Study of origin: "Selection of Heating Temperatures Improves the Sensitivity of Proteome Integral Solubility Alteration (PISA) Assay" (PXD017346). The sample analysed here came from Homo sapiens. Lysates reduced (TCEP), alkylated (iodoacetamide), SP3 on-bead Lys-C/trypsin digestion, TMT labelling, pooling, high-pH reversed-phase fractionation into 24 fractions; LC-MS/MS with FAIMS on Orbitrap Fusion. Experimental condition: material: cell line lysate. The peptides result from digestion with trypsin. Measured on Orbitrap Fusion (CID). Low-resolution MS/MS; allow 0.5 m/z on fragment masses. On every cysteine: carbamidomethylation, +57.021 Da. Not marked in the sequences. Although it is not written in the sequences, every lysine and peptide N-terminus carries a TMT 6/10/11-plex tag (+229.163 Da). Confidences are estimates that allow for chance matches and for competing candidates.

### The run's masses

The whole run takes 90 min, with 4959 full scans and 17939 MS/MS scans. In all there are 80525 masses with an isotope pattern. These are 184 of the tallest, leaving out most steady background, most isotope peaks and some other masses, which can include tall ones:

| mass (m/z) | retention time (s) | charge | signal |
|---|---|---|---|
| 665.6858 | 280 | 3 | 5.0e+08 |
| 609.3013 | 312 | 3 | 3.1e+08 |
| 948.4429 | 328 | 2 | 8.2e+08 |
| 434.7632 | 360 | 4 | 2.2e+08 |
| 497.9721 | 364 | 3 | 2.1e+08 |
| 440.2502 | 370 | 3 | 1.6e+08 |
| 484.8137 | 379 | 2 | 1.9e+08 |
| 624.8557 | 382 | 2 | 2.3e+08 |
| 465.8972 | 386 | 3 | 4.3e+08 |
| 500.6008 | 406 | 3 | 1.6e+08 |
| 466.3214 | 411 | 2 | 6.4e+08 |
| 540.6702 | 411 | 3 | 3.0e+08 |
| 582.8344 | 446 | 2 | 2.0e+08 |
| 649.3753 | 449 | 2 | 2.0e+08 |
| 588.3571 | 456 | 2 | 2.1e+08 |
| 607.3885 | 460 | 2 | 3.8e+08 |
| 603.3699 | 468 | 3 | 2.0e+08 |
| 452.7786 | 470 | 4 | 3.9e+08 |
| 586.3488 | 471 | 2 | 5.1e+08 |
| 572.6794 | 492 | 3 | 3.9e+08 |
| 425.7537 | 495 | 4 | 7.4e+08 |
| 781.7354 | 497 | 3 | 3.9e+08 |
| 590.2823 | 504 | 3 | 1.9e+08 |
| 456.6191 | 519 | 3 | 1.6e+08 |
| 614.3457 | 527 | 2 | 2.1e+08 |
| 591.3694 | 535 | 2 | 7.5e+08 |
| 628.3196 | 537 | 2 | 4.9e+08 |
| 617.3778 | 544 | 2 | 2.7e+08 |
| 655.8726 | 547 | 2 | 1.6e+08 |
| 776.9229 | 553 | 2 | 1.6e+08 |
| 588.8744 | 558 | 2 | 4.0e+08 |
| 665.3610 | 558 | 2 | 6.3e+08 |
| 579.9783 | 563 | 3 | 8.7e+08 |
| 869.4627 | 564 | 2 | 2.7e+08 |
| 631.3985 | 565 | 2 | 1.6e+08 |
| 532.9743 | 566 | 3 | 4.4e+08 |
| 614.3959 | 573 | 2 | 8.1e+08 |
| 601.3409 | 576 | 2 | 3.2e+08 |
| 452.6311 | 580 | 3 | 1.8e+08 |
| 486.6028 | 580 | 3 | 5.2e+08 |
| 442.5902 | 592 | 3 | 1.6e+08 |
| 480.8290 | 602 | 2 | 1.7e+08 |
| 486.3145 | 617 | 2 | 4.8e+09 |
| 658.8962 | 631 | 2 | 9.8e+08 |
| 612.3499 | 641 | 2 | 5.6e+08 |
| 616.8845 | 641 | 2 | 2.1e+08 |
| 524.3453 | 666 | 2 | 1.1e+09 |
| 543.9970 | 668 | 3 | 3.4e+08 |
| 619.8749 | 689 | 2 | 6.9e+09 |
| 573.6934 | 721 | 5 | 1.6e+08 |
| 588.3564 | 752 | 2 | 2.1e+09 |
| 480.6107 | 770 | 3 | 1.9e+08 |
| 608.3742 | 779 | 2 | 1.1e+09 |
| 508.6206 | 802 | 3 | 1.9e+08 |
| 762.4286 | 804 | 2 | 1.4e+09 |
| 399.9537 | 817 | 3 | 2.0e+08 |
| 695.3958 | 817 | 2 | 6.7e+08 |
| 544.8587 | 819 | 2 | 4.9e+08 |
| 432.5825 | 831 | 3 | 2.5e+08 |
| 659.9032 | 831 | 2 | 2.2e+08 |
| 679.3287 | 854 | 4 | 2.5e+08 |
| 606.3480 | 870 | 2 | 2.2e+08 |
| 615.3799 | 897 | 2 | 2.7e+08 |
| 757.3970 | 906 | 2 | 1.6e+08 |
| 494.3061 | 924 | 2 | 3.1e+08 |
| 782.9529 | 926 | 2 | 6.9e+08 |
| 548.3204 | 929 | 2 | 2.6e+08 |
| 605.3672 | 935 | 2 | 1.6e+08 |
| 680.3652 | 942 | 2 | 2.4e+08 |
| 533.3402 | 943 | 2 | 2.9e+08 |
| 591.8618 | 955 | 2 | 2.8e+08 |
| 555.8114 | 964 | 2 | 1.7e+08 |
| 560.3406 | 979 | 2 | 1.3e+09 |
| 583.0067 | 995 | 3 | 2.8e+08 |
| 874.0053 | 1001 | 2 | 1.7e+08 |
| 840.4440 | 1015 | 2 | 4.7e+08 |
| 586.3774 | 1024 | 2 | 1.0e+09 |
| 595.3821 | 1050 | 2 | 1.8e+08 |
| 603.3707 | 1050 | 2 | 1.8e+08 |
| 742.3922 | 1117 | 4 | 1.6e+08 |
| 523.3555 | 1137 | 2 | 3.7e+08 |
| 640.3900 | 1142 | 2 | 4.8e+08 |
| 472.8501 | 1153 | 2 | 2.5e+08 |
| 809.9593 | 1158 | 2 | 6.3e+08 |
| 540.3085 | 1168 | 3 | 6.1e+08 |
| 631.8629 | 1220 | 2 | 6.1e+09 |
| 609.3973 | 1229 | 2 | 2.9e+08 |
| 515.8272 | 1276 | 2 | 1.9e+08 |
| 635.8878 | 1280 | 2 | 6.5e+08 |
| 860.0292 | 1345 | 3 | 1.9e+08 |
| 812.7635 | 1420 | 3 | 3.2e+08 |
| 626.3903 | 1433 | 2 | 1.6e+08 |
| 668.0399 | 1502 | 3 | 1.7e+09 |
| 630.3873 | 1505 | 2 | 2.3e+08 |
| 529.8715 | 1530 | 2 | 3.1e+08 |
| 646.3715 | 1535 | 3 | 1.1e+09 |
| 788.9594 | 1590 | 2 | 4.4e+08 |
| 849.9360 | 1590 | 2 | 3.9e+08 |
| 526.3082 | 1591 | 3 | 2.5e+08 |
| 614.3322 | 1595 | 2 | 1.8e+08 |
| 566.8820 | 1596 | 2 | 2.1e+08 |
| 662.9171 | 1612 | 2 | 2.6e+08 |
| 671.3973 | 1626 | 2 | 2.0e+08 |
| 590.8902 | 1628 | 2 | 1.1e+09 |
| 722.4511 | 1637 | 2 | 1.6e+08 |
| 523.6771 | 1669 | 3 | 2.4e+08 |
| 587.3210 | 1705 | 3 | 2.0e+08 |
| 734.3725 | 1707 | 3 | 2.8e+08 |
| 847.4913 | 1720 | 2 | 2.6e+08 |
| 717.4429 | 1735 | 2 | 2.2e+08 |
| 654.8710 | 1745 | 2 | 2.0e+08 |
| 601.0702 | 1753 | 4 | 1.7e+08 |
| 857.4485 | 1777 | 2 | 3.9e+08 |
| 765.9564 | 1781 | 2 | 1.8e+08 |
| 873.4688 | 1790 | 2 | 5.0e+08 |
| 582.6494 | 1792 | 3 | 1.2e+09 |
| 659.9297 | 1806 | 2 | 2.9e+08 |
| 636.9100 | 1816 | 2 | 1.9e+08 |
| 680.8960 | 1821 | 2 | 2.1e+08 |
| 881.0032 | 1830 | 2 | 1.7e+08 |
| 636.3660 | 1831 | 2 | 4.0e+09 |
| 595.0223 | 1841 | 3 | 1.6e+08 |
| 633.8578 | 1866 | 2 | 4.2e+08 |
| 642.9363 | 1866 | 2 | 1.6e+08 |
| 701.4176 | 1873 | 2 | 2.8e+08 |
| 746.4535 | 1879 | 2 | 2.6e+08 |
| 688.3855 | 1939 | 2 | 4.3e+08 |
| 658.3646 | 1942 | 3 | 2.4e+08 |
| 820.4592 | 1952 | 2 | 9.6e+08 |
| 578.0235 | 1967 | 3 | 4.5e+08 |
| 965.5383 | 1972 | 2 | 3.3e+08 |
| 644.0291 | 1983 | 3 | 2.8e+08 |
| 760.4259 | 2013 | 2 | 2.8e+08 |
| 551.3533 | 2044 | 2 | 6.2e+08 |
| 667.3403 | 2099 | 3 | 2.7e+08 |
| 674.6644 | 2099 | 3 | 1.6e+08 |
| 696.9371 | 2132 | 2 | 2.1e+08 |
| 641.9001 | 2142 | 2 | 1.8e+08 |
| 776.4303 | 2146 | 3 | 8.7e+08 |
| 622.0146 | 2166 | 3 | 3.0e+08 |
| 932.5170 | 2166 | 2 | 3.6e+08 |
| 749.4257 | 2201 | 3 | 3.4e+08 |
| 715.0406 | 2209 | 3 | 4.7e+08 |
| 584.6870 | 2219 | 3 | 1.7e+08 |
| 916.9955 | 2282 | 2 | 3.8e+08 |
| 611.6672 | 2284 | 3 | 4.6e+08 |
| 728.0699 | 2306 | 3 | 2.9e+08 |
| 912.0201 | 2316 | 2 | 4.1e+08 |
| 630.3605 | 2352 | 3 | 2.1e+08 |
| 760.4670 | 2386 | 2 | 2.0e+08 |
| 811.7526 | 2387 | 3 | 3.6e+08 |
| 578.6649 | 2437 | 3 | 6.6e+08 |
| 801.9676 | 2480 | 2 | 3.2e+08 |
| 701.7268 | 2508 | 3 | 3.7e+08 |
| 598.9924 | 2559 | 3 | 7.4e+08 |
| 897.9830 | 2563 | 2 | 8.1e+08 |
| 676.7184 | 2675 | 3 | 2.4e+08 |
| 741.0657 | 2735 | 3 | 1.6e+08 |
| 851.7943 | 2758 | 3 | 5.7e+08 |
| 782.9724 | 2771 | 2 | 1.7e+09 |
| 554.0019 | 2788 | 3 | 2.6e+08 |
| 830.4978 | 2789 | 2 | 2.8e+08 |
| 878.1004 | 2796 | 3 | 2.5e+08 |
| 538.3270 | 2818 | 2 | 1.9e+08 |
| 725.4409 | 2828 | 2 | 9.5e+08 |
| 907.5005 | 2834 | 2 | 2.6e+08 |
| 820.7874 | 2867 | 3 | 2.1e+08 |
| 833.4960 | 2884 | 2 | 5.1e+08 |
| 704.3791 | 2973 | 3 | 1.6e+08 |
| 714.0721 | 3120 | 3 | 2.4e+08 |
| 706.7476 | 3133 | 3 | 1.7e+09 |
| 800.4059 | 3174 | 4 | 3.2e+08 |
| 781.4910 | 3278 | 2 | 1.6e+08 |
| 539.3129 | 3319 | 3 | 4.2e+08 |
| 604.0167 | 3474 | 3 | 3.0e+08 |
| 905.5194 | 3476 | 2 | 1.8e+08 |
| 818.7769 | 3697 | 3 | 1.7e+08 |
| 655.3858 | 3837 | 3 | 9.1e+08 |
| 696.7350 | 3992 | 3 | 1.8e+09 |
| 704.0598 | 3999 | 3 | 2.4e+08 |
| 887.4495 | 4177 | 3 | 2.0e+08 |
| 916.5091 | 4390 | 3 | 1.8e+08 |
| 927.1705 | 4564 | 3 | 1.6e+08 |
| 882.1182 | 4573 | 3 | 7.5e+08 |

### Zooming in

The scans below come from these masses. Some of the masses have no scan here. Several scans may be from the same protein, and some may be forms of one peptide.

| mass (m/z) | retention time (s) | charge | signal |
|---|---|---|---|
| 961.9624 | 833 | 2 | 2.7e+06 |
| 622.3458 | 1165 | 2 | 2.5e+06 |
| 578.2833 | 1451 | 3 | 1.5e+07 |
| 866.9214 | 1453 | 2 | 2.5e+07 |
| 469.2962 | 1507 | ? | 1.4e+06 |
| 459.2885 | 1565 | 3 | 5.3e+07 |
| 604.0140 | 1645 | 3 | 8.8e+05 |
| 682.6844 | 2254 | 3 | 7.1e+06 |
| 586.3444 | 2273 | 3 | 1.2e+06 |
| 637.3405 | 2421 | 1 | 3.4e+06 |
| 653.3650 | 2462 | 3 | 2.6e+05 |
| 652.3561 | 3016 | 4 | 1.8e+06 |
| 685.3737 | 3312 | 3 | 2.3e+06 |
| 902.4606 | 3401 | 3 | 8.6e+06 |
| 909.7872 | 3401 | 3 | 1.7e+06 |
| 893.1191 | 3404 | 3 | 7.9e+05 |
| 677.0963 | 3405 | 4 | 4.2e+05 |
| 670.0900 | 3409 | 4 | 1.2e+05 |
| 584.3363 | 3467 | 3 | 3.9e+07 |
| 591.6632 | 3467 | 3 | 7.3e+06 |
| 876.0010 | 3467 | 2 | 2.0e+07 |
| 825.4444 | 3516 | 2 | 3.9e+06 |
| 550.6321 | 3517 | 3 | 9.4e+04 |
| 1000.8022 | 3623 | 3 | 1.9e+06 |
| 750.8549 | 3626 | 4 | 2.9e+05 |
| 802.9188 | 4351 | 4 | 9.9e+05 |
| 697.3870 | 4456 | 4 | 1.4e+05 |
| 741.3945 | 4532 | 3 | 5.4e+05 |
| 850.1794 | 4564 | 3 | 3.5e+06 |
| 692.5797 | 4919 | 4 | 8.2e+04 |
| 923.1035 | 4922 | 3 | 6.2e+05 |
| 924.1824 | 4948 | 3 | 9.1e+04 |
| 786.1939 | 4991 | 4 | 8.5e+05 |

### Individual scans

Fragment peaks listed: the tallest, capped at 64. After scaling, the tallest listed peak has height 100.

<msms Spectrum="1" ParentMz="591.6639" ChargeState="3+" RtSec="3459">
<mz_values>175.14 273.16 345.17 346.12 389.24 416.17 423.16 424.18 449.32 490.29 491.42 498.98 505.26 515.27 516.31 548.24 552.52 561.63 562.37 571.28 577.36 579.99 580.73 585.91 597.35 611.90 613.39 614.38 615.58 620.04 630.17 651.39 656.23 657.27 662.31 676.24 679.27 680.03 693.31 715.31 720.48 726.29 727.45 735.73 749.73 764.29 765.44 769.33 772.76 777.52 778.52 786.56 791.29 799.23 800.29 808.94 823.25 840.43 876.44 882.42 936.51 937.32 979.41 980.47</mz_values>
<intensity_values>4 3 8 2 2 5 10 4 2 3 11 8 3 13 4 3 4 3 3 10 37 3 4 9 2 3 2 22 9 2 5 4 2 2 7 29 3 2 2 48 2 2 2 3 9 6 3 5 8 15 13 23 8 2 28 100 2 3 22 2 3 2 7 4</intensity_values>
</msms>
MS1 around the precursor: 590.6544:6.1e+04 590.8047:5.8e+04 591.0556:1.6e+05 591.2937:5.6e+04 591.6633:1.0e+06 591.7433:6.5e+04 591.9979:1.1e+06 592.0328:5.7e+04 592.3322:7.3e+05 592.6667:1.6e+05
Matches: none found

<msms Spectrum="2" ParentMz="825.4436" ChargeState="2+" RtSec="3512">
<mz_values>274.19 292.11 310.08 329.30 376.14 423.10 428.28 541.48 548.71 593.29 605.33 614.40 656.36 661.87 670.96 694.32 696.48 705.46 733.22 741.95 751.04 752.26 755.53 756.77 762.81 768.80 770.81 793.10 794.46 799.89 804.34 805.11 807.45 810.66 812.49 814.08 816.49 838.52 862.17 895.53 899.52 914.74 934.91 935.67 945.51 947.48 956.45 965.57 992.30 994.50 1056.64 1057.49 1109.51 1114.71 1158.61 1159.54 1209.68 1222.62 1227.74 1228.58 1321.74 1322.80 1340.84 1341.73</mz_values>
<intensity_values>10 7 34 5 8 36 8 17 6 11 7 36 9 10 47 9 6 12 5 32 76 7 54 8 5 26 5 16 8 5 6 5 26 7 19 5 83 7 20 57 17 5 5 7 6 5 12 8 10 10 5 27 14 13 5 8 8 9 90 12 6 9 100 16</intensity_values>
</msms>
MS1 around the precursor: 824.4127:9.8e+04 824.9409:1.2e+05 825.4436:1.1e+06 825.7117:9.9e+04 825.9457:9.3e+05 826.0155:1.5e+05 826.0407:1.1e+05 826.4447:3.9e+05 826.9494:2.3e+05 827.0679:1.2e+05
Matches:
* VVLDVGSGTGILCM	99%
Assignments:
y2-H2O 292.11
y2 310.08
b1 329.30
y3 423.10
b2 428.28
b3 541.48
y5 593.29
b4 656.36
y6 694.32
y7-H2O 733.22
y7 751.04
b5 755.53
b6-H2O 794.46
b6 812.49
prec-H2O++ 816.49
y8 838.52
y9 895.53
b7 899.52
b8 956.45
y10 994.50
b9 1057.49
y11 1109.51
b10 1114.71
b11-H2O 1209.68
y12 1222.62
b11 1227.74
b11 13C 1228.58
y13 1321.74
b12-H2O 1322.80
b12 1340.84
b12 13C 1341.73

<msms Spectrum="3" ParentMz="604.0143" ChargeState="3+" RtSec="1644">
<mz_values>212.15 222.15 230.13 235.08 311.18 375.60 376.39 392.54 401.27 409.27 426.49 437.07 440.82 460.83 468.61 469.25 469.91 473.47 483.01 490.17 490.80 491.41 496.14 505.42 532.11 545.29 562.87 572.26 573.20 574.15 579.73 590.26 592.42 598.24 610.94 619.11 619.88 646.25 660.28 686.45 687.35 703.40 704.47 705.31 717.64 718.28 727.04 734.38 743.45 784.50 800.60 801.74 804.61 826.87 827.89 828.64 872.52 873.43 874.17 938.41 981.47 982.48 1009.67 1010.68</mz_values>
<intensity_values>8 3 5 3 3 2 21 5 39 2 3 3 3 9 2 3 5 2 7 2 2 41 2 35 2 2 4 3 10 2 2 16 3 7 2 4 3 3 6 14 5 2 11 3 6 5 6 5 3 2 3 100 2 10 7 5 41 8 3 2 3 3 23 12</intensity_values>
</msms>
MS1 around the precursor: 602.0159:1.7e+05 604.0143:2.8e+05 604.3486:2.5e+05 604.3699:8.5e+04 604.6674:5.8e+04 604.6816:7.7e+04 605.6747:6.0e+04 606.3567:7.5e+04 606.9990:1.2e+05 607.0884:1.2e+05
Matches:
* ITEIWHPNVDK	99%
Assignments:
y1 376.39
y5++ 401.27
y6-H2O++ 460.83
y6++ 469.91
y2 491.41
b6++ 505.42
y7++ 562.87
b3 573.20
b3 13C 574.15
y3 590.26
b4 686.45
b4 13C 687.35
y4 704.47
y4 13C 705.31
y5 801.74
b5 872.52
b5 13C 873.43
b6 1009.67
b6 13C 1010.68

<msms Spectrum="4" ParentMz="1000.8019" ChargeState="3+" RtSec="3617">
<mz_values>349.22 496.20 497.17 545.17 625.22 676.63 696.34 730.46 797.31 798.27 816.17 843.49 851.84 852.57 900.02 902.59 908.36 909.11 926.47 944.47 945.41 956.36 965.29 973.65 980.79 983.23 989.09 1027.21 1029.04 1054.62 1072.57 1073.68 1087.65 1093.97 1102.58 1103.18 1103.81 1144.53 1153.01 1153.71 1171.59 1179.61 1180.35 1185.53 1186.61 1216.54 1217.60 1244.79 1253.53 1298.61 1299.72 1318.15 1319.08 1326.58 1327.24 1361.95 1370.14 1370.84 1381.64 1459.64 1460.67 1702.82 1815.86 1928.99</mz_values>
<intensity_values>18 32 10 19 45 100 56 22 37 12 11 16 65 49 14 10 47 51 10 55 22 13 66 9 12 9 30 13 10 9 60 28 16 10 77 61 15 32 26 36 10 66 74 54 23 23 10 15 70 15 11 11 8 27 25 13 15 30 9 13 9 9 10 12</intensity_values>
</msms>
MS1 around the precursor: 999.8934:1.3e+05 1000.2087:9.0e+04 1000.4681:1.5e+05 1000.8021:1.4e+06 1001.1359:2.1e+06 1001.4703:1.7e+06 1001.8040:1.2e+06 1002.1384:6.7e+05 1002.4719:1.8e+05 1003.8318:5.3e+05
Matches:
* SPMMPENAENEGDALLQFTAEFSSR	99%
Assignments:
y3 349.22
y4 496.20
y4 13C 497.17
b3 545.17
y5 625.22
y6 696.34
b11++ 730.46
y7 797.31
y7 13C 798.27
b13++ 816.17
b14++ 851.84
b15++ 908.36
y8-H2O 926.47
y8 944.47
y8 13C 945.41
b16++ 965.29
b17++ 1029.04
y9 1072.57
y9 13C 1073.68
b18-H2O++ or b18-NH3++ 1093.97
b18++ 1102.58
b19++ 1153.01
b20-H2O++ 1179.61
y10 1185.53
y10 13C 1186.61
b9 1216.54
b9 13C 1217.60
b21++ 1253.53
y11 1298.61
y11 13C 1299.72
b22++ 1326.58
b23++ 1370.14
b11 1459.64
b11 13C 1460.67
b14 1702.82
b15 1815.86
b16 1928.99

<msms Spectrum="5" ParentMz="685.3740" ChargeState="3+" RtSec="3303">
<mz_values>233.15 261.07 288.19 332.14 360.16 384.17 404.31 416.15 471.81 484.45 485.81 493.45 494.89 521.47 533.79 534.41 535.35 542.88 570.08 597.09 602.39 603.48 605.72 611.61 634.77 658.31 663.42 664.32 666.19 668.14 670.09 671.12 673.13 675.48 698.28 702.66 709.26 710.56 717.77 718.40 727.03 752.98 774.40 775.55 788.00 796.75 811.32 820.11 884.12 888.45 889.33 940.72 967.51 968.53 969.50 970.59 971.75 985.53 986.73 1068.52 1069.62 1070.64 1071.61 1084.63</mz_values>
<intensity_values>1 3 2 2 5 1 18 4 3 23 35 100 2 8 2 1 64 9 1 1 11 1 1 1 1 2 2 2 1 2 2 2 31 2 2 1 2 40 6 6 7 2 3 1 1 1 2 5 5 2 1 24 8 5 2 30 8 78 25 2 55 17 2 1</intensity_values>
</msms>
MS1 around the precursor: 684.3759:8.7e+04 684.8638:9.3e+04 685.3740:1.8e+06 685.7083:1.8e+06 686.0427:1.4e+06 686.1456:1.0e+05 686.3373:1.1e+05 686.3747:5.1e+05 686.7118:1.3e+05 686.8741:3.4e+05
Matches:
* FYGLPYVPNTAWQLR	99%
Assignments:
y2 288.19
b5++ 404.31
y3 416.15
y8-H2O++ 484.45
b6++ 485.81
y8++ 493.45
b7++ 535.35
y9++ 542.88
y4 602.39
y4 13C 603.48
y11++ 673.13
b4 710.56
b11++ 727.03
y6 774.40
y6 13C 775.55
b12++ 820.11
b13++ 884.12
b14++ 940.72
y8-H2O 967.51
b6 970.59
b6 13C 971.75
y8 985.53
b7 1069.62
b7 13C 1070.64
y9 1084.63

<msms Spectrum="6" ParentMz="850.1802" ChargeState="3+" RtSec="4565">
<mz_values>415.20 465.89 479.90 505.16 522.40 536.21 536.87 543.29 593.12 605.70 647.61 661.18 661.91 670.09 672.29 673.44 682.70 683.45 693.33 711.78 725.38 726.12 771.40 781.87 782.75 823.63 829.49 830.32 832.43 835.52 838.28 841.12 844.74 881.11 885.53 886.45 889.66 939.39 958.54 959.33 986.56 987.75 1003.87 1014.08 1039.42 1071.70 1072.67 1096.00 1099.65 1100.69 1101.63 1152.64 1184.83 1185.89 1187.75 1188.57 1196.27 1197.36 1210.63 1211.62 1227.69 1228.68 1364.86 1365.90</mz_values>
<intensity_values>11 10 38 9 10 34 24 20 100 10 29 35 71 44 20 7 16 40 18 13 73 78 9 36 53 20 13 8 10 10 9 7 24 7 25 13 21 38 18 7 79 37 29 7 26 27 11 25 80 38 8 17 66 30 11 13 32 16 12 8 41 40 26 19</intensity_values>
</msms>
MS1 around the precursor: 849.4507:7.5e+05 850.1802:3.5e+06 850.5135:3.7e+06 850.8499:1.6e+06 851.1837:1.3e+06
Matches:
* KLEEIIHQITNVEALIAR	99%
Assignments:
b3++ 415.20
b4++ 479.90
y5 543.29
b6++ 593.12
b7++ 661.91
y6 672.29
y6 13C 673.44
b14+++ 693.33
b8++ 725.38
y7 771.40
b9++ 781.87
b10-H2O++ 823.63
b3 829.49
b3 13C 830.32
b10++ 832.43
y8 885.53
y8 13C 886.45
b11++ 889.66
b12++ 939.39
b4 958.54
y9 986.56
y9 13C 987.75
b13++ 1003.87
b14++ 1039.42
b5 1071.70
b5 13C 1072.67
b15++ 1096.00
y10 1099.65
y10 13C 1100.69
b16++ 1152.64
b6 1184.83
b6 13C 1185.89
b17++ 1187.75
y11 1227.69
y11 13C 1228.68
y12 1364.86
y12 13C 1365.90

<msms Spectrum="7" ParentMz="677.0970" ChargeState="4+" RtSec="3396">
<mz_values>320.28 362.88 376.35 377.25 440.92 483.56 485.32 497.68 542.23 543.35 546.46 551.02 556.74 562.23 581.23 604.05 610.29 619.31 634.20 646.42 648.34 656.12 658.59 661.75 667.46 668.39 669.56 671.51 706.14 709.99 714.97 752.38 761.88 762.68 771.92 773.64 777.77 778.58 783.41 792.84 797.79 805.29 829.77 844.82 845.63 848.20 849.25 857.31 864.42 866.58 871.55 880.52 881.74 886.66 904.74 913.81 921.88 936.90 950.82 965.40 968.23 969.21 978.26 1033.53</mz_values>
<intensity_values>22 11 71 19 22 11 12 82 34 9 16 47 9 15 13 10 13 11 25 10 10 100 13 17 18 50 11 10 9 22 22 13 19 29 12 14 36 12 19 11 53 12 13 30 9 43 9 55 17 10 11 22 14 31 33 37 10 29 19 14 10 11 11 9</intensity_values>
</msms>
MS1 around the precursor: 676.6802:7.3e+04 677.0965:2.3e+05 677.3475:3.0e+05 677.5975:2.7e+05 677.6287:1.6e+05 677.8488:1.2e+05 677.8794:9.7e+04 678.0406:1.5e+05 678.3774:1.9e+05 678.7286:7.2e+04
Matches:
* VGVGPLQLEDVDAAFTDTDCVVR	99%
Assignments:
b3 485.32
b4 542.23
b4 13C 543.35
y5 648.34
b6 752.38
b13++ 761.88
b14++ 797.79
y15++ 857.31
y7 864.42
b7 880.52
y16++ 913.81
y8 965.40

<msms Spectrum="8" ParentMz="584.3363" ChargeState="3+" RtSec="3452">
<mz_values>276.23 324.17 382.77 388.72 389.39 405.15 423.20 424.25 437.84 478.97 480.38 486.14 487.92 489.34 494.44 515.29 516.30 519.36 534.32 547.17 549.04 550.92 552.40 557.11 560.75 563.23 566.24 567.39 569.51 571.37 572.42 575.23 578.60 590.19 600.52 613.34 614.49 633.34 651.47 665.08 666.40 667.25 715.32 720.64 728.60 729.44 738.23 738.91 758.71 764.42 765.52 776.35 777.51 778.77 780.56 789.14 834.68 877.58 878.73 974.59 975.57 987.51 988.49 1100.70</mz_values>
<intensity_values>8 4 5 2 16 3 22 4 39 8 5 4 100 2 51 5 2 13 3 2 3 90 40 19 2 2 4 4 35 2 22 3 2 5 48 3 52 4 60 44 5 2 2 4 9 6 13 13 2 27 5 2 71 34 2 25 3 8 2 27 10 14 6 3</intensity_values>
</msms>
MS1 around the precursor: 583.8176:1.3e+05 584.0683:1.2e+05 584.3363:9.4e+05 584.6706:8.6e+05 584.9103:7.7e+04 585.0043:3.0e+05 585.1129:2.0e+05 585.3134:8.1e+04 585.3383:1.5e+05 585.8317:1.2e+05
Matches:
* DAVVYPILVEFTR	99%
Assignments:
y2 276.23
y6++ 382.77
b5++ 389.39
y3 423.20
y3 13C 424.25
b6++ 437.84
y8++ 487.92
b7++ 494.44
b3 515.29
b3 13C 516.30
y4-H2O 534.32
b8++ 550.92
y4 552.40
y9++ 569.51
b9++ 600.52
b4 614.49
y5-H2O 633.34
y5 651.47
b10++ 665.08
b11++ 738.23
y6 764.42
y6 13C 765.52
b5 777.51
b12++ 789.14
y7 877.58
y7 13C 878.73
y8 974.59
y8 13C 975.57
b7 987.51
b7 13C 988.49
b8 1100.70

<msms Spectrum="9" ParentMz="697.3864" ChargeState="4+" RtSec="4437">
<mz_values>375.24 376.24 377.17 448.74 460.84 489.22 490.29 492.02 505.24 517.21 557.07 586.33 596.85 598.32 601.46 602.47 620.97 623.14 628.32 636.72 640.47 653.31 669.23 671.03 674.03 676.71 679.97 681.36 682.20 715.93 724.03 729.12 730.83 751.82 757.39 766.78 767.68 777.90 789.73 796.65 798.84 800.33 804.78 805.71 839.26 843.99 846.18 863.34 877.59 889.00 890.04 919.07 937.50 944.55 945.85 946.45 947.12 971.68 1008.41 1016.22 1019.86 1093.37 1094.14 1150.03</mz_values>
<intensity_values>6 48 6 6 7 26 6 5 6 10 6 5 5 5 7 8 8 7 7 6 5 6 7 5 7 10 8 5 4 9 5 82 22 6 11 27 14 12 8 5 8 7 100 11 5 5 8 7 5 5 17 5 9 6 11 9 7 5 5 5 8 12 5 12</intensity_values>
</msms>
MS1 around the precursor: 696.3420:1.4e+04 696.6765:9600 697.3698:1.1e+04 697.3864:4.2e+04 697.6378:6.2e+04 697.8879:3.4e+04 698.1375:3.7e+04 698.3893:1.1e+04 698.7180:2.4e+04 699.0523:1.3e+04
Matches:
* TPTVEYICTQQNILFM[Oxidation]LLK	90%
Assignments:
y1 376.24
y1 13C 377.17
y2 489.22
y2 13C 490.29
y3 602.47
b4 628.32
b5 757.39
y12++ 877.59
b14++ 945.85
b15++ 1019.86
b16++ 1093.37
b17++ 1150.03

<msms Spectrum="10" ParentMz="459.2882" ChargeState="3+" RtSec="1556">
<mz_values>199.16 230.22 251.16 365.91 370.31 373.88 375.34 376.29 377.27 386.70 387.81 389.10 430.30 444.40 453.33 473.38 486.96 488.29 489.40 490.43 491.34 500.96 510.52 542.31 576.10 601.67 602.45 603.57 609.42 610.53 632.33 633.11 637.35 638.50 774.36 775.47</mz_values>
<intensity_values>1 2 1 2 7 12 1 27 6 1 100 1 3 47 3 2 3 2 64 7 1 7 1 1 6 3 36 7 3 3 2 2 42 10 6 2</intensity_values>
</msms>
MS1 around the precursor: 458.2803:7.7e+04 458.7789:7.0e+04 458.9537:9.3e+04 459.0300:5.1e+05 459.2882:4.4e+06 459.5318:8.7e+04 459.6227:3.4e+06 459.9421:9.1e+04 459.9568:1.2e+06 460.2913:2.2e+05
Matches:
* FPYHLIK	99%
Assignments:
y4++ 370.31
y1 376.29
b1 377.27
b4++ 387.81
b5++ 444.40
prec-H2O+++ 453.33
y2 489.40
y2 13C 490.43
y3 602.45
y3 13C 603.57
a3 609.42
b3 637.35
b3 13C 638.50
b4 774.36
b4 13C 775.47

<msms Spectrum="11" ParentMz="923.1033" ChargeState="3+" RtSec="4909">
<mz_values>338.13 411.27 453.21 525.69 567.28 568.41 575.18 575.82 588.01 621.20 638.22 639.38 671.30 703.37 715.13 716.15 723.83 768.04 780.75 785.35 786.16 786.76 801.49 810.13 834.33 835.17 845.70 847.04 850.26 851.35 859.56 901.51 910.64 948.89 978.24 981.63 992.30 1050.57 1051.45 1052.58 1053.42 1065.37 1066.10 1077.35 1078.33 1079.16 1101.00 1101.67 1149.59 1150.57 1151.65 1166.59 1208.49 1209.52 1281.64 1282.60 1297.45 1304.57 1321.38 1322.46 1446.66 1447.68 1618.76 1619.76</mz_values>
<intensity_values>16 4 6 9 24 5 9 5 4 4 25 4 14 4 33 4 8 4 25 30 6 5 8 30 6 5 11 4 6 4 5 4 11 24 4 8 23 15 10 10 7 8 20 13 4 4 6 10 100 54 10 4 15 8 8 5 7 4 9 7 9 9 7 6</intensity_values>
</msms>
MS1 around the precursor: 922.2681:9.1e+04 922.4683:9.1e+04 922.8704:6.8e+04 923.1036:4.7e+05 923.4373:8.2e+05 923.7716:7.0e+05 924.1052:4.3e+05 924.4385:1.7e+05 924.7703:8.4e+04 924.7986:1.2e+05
Matches:
* CPTDFAEVPSILMEYFANDYR	99%
Assignments:
y2 338.13
y3 453.21
b7++ 525.69
y4 567.28
y4 13C 568.41
y5-NH3 621.20
y5 638.22
y5 13C 639.38
b4 703.37
b11-H2O++ 715.13
b11++ 723.83
b12++ 780.75
y6 785.35
y6 13C 786.16
y13++ 810.13
b13++ 845.70
y14++ 859.56
b14-H2O++ 901.51
b14++ 910.64
b15++ 992.30
b7 1050.57
b7 13C 1051.45
y8 1077.35
y8 13C 1078.33
b17++ 1101.00
b8 1149.59
b8 13C 1150.57
y9 1208.49
y9 13C 1209.52
y10-NH3 1304.57
y10 1321.38
y10 13C 1322.46
b11 1446.66
b11 13C 1447.68
y13 1618.76
y13 13C 1619.76

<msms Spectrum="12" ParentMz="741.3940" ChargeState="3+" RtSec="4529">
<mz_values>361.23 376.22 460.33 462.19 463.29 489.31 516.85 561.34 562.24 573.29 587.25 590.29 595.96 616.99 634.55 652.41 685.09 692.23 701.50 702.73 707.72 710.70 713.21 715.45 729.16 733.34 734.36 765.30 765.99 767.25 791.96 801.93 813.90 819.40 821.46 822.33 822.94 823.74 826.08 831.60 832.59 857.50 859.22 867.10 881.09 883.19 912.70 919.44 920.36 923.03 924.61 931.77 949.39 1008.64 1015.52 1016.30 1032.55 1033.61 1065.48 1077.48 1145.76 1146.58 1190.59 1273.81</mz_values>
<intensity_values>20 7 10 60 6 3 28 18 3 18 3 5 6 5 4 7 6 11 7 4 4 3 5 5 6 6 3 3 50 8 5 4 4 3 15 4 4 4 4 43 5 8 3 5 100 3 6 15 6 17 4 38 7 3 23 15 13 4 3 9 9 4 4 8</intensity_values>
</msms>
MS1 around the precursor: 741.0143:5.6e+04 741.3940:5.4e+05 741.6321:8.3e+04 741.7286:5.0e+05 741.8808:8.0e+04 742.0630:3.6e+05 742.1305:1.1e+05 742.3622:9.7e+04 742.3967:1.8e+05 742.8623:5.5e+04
Matches:
* TASMLWLLQQEMVTWR	99%
Assignments:
y2 361.23
b6++ 460.33
y3 462.19
y3 13C 463.29
b3 489.31
b7++ 516.85
y4 561.34
y4 13C 562.24
b8++ 573.29
y9++ 595.96
y10++ 652.41
y5 or b10-H2O++ 692.23
b10++ 701.50
b5-H2O 715.45
b5 733.34
b5 13C 734.36
b11++ 765.99
y12++ 801.93
y6 821.46
y6 13C 822.33
b12++ 831.60
b13++ 881.09
b6 919.44
b6 13C 920.36
b14++ 931.77
y7 949.39
b15-H2O++ or b7-NH3 1015.52
b7 1032.55
b7 13C 1033.61
y8 1077.48
b8 1145.76
b8 13C 1146.58
y9 1190.59
b9 1273.81

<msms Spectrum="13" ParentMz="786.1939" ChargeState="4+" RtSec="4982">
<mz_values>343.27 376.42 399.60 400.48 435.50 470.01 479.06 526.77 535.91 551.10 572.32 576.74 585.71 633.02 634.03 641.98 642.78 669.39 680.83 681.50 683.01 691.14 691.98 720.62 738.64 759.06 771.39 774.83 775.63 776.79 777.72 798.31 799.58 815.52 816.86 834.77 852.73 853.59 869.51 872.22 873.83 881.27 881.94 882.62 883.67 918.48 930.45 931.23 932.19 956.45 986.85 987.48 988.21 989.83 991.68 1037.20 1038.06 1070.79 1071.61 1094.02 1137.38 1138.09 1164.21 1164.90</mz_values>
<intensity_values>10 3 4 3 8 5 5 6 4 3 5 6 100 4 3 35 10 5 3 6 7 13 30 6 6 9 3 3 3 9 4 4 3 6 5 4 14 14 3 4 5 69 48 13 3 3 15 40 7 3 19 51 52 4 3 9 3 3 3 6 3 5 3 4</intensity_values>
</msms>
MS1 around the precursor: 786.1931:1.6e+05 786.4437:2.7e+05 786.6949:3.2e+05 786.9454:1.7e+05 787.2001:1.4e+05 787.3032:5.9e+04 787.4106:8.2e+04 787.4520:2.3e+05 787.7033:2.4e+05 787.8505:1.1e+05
Matches:
* IPTGAEASNVLVGEVDFLERPIIAFVR	99%
Assignments:
b1 343.27
b7++ 435.50
b11++ 641.98
b5 669.39
y7 815.52
y14++ 852.73
b7 869.51
y15++ 881.27
b16-H2O++ 882.62
y16++ 930.45
b8 956.45
y17++ 987.48
y20++ 1137.38

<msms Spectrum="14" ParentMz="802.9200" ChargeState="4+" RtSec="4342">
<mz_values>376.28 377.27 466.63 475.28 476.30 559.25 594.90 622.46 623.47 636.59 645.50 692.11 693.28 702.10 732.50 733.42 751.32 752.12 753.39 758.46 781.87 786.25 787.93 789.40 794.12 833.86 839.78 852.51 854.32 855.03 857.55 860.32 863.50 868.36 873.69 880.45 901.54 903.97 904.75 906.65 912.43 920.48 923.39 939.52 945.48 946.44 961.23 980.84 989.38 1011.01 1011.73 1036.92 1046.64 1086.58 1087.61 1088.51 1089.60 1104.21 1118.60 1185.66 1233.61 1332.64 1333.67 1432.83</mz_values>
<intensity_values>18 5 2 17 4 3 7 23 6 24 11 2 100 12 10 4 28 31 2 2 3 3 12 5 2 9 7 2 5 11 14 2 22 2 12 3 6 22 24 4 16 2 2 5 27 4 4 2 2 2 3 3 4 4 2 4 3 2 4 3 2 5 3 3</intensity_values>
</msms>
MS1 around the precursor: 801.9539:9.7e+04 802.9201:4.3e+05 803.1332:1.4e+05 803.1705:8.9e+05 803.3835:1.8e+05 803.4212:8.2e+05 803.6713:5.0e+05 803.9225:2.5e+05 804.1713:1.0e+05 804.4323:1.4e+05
Matches:
* EEMAVAADAATLVDEPESMVNLAFVK	90%
Assignments:
y1 376.28
y1 13C 377.27
y2 475.28
y2 13C 476.30
y3 622.46
y3 13C 623.47
b11++ 645.50
y4 693.28
b12++ 702.10
y11++ 732.50
b13++ 751.32
b5 789.40
b6 860.32
b15++ 873.69
y14++ 903.97
y6 920.48
y16++ 1011.01
b19-H2O++ 1086.58

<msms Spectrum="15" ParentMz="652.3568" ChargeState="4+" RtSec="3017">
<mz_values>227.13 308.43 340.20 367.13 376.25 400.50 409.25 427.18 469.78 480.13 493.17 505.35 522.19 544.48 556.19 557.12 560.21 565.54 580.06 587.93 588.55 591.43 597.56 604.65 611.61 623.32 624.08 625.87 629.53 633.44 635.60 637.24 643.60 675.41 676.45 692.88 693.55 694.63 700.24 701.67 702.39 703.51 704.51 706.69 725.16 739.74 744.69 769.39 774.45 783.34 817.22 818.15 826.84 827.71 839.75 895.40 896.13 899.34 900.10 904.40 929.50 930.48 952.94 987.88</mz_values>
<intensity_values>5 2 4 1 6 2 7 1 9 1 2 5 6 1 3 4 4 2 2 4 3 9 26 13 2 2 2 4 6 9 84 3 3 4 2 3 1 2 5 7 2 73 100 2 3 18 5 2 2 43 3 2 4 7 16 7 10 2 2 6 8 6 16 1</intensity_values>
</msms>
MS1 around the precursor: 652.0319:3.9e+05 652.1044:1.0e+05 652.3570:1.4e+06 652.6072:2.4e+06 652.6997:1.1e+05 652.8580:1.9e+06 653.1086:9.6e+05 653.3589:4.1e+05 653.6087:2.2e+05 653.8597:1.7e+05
Matches:
* GLFGVPELSAPEGFHIAQEK plus a sodium ion in place of a proton (+21.982 Da), site not determined	90%
Assignments:
y1 376.25
y10+++ 469.78
y2 505.35
b4 604.65
y3 633.44
y15+++ 635.60
b5 703.51
y4 704.51
b12++ 725.16
y11++ 739.74
y12++ 783.34
y13++ 839.75
b7 929.50
b7 13C 930.48
y15++ 952.94

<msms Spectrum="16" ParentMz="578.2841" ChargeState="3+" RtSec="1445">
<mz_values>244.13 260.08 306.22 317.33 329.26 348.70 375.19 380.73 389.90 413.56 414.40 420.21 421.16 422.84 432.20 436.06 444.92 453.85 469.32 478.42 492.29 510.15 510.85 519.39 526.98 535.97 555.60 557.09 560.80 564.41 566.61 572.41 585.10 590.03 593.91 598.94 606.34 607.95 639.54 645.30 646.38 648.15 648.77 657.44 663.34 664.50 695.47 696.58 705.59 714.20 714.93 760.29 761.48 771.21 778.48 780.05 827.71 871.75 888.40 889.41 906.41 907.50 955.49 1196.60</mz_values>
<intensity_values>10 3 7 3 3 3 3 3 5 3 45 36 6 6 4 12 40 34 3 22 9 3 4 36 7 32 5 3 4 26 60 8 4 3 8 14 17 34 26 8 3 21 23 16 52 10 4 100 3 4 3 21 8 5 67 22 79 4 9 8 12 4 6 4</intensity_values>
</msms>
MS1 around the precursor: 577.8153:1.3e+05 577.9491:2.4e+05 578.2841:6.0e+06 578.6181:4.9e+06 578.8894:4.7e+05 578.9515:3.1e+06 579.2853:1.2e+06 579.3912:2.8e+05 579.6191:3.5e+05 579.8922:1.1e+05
Matches:
* VYFGMQDGSVNMR	99%
Assignments:
y2 306.22
b1 329.26
y7++ 389.90
b5++ 414.40
y3 420.21
y3 13C 421.16
y8-H2O++ 444.92
y8++ 453.85
b6++ 478.42
b2 492.29
y4 519.39
b7-H2O++ 526.98
b7++ 535.97
b8++ 564.41
b9-H2O++ 598.94
y5 606.34
b9++ 607.95
b3 639.54
b10-H2O++ 648.77
b10++ 657.44
y6 663.34
y6 13C 664.50
b4 696.58
b11-H2O++ 705.59
y7 778.48
b12++ 780.05
b5 827.71
y8 906.41
y8 13C 907.50
b6 955.49

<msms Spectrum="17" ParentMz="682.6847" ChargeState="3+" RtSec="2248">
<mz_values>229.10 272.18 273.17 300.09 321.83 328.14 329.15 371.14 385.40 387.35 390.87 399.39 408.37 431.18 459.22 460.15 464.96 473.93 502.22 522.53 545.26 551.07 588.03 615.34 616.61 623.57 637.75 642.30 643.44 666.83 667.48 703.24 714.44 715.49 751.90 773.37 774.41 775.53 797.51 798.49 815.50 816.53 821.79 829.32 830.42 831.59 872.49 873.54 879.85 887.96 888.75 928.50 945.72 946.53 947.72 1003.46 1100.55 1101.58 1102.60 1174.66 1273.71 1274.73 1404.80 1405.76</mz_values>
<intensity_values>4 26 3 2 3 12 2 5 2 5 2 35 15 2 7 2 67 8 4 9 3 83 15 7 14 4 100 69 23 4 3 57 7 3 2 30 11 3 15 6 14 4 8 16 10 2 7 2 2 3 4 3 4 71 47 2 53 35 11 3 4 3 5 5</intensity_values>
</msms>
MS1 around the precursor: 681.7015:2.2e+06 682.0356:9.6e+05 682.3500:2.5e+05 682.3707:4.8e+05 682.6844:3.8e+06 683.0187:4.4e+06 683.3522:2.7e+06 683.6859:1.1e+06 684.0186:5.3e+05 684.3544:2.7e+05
Matches:
* SIGQVTMPMVMPSADPR	99%
Assignments:
y2 272.18
y6++ 321.83
b6++ 408.37
y9++ 502.22
b8++ 522.53
y5 545.26
y10++ 551.07
b9++ 588.03
b4 615.34
y11++ 616.61
b10++ 637.75
y6 642.30
y6 13C 643.44
y12++ 666.83
b11++ 703.24
b5 714.44
b5 13C 715.49
y7 773.37
y7 13C 774.41
b6-H2O 797.51
b6 815.50
b6 13C 816.53
y8 872.49
y8 13C 873.54
b15++ 887.96
b7-H2O 928.50
b7 946.53
b7 13C 947.72
y9 1003.46
y10 1100.55
y10 13C 1101.58
b9 1174.66
b10 1273.71
b10 13C 1274.73
b11 1404.80
b11 13C 1405.76

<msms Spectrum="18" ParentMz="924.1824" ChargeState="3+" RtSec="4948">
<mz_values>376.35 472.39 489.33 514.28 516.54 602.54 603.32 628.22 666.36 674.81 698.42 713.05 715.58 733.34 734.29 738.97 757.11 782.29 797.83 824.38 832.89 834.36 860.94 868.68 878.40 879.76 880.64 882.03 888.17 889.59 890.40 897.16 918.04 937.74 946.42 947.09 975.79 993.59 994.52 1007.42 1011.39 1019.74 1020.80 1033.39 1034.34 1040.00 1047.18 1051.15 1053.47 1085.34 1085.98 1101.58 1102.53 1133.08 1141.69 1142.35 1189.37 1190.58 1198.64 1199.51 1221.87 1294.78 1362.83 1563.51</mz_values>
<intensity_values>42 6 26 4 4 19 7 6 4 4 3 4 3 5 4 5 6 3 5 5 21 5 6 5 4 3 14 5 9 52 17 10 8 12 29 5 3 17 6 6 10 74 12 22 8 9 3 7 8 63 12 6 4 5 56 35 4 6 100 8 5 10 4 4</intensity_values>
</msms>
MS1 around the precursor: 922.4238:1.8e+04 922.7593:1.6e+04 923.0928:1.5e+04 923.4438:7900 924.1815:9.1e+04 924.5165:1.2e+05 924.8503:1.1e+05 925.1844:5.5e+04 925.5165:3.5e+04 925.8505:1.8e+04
Compared with scan 9, this peptide measures about 15.99 Da lighter. Shared peaks include that scan's b15++, y1, y2 and y3. Shifted by that mass, divided by the ion's charge: that scan's b16++ to 1085.34, b17++ to 1141.69.
Matches:
* TPTVEYICTQQNILFMLLK	99%
Assignments:
y1 376.35
y2-NH3 472.39
y2 489.33
y3 602.54
y4-H2O 715.58
y10++ 738.97
b12++ 832.89
y5 880.64
b13++ 889.59
b14++ 946.42
y6-H2O 975.79
y6 993.59
y6 13C 994.52
b15++ 1019.74
b16++ 1085.34
b17++ 1141.69
b18-H2O++ 1189.37
b9 1294.78

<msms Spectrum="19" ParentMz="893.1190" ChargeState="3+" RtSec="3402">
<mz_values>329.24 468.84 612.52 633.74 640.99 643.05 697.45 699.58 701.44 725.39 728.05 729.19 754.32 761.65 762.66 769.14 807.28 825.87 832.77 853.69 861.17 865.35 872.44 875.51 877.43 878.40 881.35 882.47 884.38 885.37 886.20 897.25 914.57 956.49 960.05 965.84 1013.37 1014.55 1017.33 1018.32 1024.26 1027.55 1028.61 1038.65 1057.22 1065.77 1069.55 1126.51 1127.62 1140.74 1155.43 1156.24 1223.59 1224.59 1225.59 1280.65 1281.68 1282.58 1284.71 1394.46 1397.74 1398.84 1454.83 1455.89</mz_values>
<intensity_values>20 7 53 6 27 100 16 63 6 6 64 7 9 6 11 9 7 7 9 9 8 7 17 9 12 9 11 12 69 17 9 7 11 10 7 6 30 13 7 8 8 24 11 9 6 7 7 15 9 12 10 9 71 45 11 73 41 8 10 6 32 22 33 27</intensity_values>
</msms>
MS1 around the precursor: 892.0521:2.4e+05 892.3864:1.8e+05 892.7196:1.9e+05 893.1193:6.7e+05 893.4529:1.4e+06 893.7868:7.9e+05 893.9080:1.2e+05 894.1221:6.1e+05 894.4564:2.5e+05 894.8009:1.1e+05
Matches:
* VPLNTCLQELGPLEPEEMIEH	99%
Assignments:
b1 329.24
y10++ 612.52
y11++ 640.99
b9++ 643.05
y12++ 697.45
b10++ 699.58
b11++ 728.05
b5 754.32
y14++ 825.87
b13++ 832.77
y15++ 882.47
y7 884.38
y7 13C 885.37
b6 914.57
y8 1013.37
y8 13C 1014.55
b7 1027.55
b7 13C 1028.61
y9 1126.51
y9 13C 1127.62
b18++ 1140.74
y10 1223.59
y10 13C 1224.59
y11 1280.65
y11 13C 1281.68
b9 1284.71
b10 1397.74
b10 13C 1398.84
b11 1454.83
b11 13C 1455.89

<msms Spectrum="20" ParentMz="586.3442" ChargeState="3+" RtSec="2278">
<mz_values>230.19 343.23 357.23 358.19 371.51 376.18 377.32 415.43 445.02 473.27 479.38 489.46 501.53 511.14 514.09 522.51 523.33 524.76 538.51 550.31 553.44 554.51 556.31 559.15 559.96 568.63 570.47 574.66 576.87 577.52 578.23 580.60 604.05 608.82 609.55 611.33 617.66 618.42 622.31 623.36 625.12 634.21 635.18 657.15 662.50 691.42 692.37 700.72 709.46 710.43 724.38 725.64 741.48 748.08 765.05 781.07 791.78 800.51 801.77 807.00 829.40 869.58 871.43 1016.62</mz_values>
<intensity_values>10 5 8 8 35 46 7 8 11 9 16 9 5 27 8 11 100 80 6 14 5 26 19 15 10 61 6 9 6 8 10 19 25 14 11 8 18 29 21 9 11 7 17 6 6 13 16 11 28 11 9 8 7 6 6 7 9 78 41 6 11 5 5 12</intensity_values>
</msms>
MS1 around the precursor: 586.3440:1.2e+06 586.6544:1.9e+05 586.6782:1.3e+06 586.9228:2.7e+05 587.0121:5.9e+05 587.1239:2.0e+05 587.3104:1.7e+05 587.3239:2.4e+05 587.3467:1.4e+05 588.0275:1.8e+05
Matches:
* RLLEFCSVFK	99%
Assignments:
a1 or y1-H2O 358.19
b4++ 371.51
y1 376.18
y1 13C 377.32
b5++ 445.02
y2 523.33
b6++ 524.76
b7++ 568.63
prec-H2O+++ 580.60
b8-H2O++ 608.82
y3 622.31
y3 13C 623.36
b9++ or y4-H2O 691.42
y4-NH3 692.37
y4 709.46
y4 13C 710.43
b4-NH3 724.38
b4 741.48
y5 869.58
b5-NH3 871.43
y6 1016.62

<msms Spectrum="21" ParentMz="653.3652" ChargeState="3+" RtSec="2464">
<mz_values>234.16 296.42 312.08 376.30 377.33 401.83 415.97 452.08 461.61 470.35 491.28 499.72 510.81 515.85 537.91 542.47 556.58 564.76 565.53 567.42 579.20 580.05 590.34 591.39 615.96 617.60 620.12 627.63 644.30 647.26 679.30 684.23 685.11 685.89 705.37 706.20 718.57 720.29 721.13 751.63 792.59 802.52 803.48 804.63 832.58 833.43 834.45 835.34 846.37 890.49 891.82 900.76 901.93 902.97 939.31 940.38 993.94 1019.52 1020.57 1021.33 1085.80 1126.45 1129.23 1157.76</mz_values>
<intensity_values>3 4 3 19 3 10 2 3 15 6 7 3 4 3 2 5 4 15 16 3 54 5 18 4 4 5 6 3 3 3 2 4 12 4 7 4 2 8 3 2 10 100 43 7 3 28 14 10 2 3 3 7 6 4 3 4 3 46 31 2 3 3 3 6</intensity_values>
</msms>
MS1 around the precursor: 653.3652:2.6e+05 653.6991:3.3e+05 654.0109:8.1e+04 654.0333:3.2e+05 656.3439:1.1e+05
Compared with scan 3, the neutral mass is about 148.05 Da heavier. The peaks in common include that scan's y1, y2, y3 and y6++. Moved by the same mass, divided by the ion's charge: scan 3's b6++ to 579.20 (b7++ here).
Matches:
* FITEIWHPN[Deamidated]VDK	99%
Assignments:
y1 376.30
y5++ 401.83
y6-H2O++ or y6-NH3++ 461.61
y6++ 470.35
y2 491.28
b7++ 579.20
y3 590.34
b9++ 685.11
y4 705.37
y4 13C 706.20
b4 720.29
b4 13C 721.13
y5 802.52
y5 13C 803.48
b5 833.43
b5 13C 834.45
b6 1019.52
b6 13C 1020.57

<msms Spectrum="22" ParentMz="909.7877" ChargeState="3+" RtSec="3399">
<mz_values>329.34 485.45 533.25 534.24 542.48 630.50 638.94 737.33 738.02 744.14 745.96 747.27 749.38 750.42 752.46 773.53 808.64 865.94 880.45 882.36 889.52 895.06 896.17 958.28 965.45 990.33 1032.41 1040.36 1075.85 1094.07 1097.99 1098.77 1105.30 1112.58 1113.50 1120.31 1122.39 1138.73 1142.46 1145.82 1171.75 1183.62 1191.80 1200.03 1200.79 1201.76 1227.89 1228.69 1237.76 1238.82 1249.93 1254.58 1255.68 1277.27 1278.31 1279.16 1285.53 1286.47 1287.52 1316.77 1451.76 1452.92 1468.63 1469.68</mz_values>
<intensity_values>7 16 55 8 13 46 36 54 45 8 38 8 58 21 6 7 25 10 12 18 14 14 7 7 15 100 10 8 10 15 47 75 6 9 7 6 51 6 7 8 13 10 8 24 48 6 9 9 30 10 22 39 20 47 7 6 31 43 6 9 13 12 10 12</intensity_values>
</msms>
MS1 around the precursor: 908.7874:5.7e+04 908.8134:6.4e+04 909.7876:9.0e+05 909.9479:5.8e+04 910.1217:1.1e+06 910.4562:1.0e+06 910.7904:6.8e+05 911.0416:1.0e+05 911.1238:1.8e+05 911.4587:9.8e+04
Relative to scan 7, this peptide measures about 21.98 Da heavier. The peaks in common include that scan's b3, b4, b6, b7 and y8. Moved by the same mass, divided by the ion's charge: that scan's b14++ to 808.64.
Matches:
* VGVGPLQLEDVDAAFTDTDCVVR + a sodium ion in place of a proton (+21.982 Da) (site open)	90%
Assignments:
b1 329.34
b3 485.45
y4 533.25
y4 13C 534.24
b4 542.48
b10++ 630.50
b12++ 737.33
y6 749.38
y6 13C 750.42
b6 752.46
b14++ 808.64
b7 880.45
b15++ 882.36
y8 965.45
b17++ 990.33
b18++ 1040.36
b19++ 1097.99
y9 1112.58
y9 13C 1113.50
y20++ 1122.39
y21++ 1171.75
y10 1183.62
y22++ 1200.03
b21++ 1227.89
y11 1254.58
y11 13C 1255.68
b22++ 1277.27
y13 1468.63

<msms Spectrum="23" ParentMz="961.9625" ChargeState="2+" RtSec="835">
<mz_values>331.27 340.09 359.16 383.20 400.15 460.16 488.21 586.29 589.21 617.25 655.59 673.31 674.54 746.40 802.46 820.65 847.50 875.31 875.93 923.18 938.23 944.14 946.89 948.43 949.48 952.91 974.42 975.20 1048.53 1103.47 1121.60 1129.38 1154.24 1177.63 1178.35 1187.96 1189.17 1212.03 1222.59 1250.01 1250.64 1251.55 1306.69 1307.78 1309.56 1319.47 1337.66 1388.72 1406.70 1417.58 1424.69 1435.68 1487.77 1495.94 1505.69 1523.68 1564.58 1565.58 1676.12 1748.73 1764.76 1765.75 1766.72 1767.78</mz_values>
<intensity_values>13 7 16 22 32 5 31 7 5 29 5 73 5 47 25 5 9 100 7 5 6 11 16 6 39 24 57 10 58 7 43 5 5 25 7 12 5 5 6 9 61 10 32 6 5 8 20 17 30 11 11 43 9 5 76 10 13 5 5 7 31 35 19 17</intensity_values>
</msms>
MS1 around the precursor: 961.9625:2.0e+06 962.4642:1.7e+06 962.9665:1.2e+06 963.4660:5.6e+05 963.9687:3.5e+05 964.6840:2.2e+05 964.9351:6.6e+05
Matches:
* EEEEEVFESSVPQR	99%
Assignments:
a1 331.27
b1 359.16
y3-NH3 383.20
y3 400.15
a2 460.16
b2 488.21
y5 586.29
b3 617.25
y6 673.31
b4 746.40
y7 802.46
a5 847.50
b5 875.31
y8 949.48
prec-H2O++ 952.91
b6 974.42
y9 1048.53
b7-H2O 1103.47
b7 1121.60
y10 1177.63
a8 1222.59
b8 1250.64
b8 13C 1251.55
y11 1306.69
y11 13C 1307.78
a9 1309.56
b9-H2O 1319.47
b9 1337.66
b10-H2O 1406.70
y12-H2O 1417.58
b10 1424.69
y12 1435.68
b11-H2O 1505.69
b11 1523.68
y13 1564.58
y13 13C 1565.58
b13 1748.73

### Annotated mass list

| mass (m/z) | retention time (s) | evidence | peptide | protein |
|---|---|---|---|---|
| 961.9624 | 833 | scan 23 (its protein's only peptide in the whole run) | EEEEEVFESSVPQR | BUB1B (rests on one peptide) |
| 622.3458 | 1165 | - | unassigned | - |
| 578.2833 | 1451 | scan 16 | VYFGMQDGSVNMR | RPIA |
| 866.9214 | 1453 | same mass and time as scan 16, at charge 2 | VYFGMQDGSVNMR | RPIA |
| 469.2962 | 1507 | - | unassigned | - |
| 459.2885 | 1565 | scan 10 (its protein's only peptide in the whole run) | FPYHLIK | GTSF1 (rests on one peptide) |
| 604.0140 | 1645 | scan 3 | ITEIWHPNVDK | UBE2G1 |
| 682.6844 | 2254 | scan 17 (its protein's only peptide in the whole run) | SIGQVTMPMVMPSADPR | RNF214 (rests on one peptide) |
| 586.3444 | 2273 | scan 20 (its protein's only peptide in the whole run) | RLLEFCSVFK | CCNH (rests on one peptide) |
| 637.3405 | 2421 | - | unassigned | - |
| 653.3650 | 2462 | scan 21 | FITEIWHPN[Deamidated]VDK | UBE2G1 |
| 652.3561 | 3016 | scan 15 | GLFGVPELSAPEGFHIAQEK, carrying a sodium ion in place of a proton (+21.982 Da) at an undetermined site | MIPEP |
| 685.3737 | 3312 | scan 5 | FYGLPYVPNTAWQLR | MIPEP |
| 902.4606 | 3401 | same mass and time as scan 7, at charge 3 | VGVGPLQLEDVDAAFTDTDCVVR | USP19 |
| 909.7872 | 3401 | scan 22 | VGVGPLQLEDVDAAFTDTDCVVR and a sodium ion in place of a proton (+21.982 Da), position not fixed by the fragments | USP19 |
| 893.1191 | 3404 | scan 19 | VPLNTCLQELGPLEPEEMIEH | DSCC1 |
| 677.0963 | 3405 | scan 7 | VGVGPLQLEDVDAAFTDTDCVVR | USP19 |
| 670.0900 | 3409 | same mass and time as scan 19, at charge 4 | VPLNTCLQELGPLEPEEMIEH | DSCC1 |
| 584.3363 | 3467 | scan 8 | DAVVYPILVEFTR | HYOU1 |
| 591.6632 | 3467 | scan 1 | unassigned | - |
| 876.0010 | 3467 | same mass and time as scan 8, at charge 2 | DAVVYPILVEFTR | HYOU1 |
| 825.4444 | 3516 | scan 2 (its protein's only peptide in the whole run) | VVLDVGSGTGILCM | PRMT1 (rests on one peptide) |
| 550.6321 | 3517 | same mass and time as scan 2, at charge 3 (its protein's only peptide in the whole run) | VVLDVGSGTGILCM | PRMT1 (rests on one peptide) |
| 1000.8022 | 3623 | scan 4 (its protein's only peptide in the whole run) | SPMMPENAENEGDALLQFTAEFSSR | FAF1 (rests on one peptide) |
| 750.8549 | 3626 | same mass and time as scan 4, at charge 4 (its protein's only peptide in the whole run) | SPMMPENAENEGDALLQFTAEFSSR | FAF1 (rests on one peptide) |
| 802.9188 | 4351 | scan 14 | EEMAVAADAATLVDEPESMVNLAFVK | USP19 |
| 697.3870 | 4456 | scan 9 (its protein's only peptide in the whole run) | TPTVEYICTQQNILFM[Oxidation]LLK | CAB39 (rests on one peptide) |
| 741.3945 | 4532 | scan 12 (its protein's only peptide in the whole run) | TASMLWLLQQEMVTWR | NUP107 (rests on one peptide) |
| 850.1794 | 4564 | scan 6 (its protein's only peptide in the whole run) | KLEEIIHQITNVEALIAR | RAB3GAP1 (rests on one peptide) |
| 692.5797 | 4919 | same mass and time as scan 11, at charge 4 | CPTDFAEVPSILMEYFANDYR | MIPEP |
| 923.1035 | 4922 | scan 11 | CPTDFAEVPSILMEYFANDYR | MIPEP |
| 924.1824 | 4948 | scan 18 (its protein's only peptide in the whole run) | TPTVEYICTQQNILFMLLK | CAB39 (rests on one peptide) |
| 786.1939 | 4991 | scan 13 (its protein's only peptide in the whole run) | IPTGAEASNVLVGEVDFLERPIIAFVR | SLC4A7 (or a close relative) (rests on one peptide) |

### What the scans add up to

- Scans 3 and 21: 2 peptides of Ubiquitin-conjugating enzyme E2 G1 (UBE2G1, P62253). These scans cover residues 74-85 of its 170 residues.
- Scans 5, 11 and 15: 3 peptides of Mitochondrial intermediate peptidase (MIPEP, Q99797). These scans cover residues 64-83, 518-538 and 607-621 of its 713 residues.
- Scans 7, 14 and 22: 2 peptides of Ubiquitin carboxyl-terminal hydrolase 19 (USP19, O94966). These scans cover residues 133-155 and 261-286 of its 1318 residues.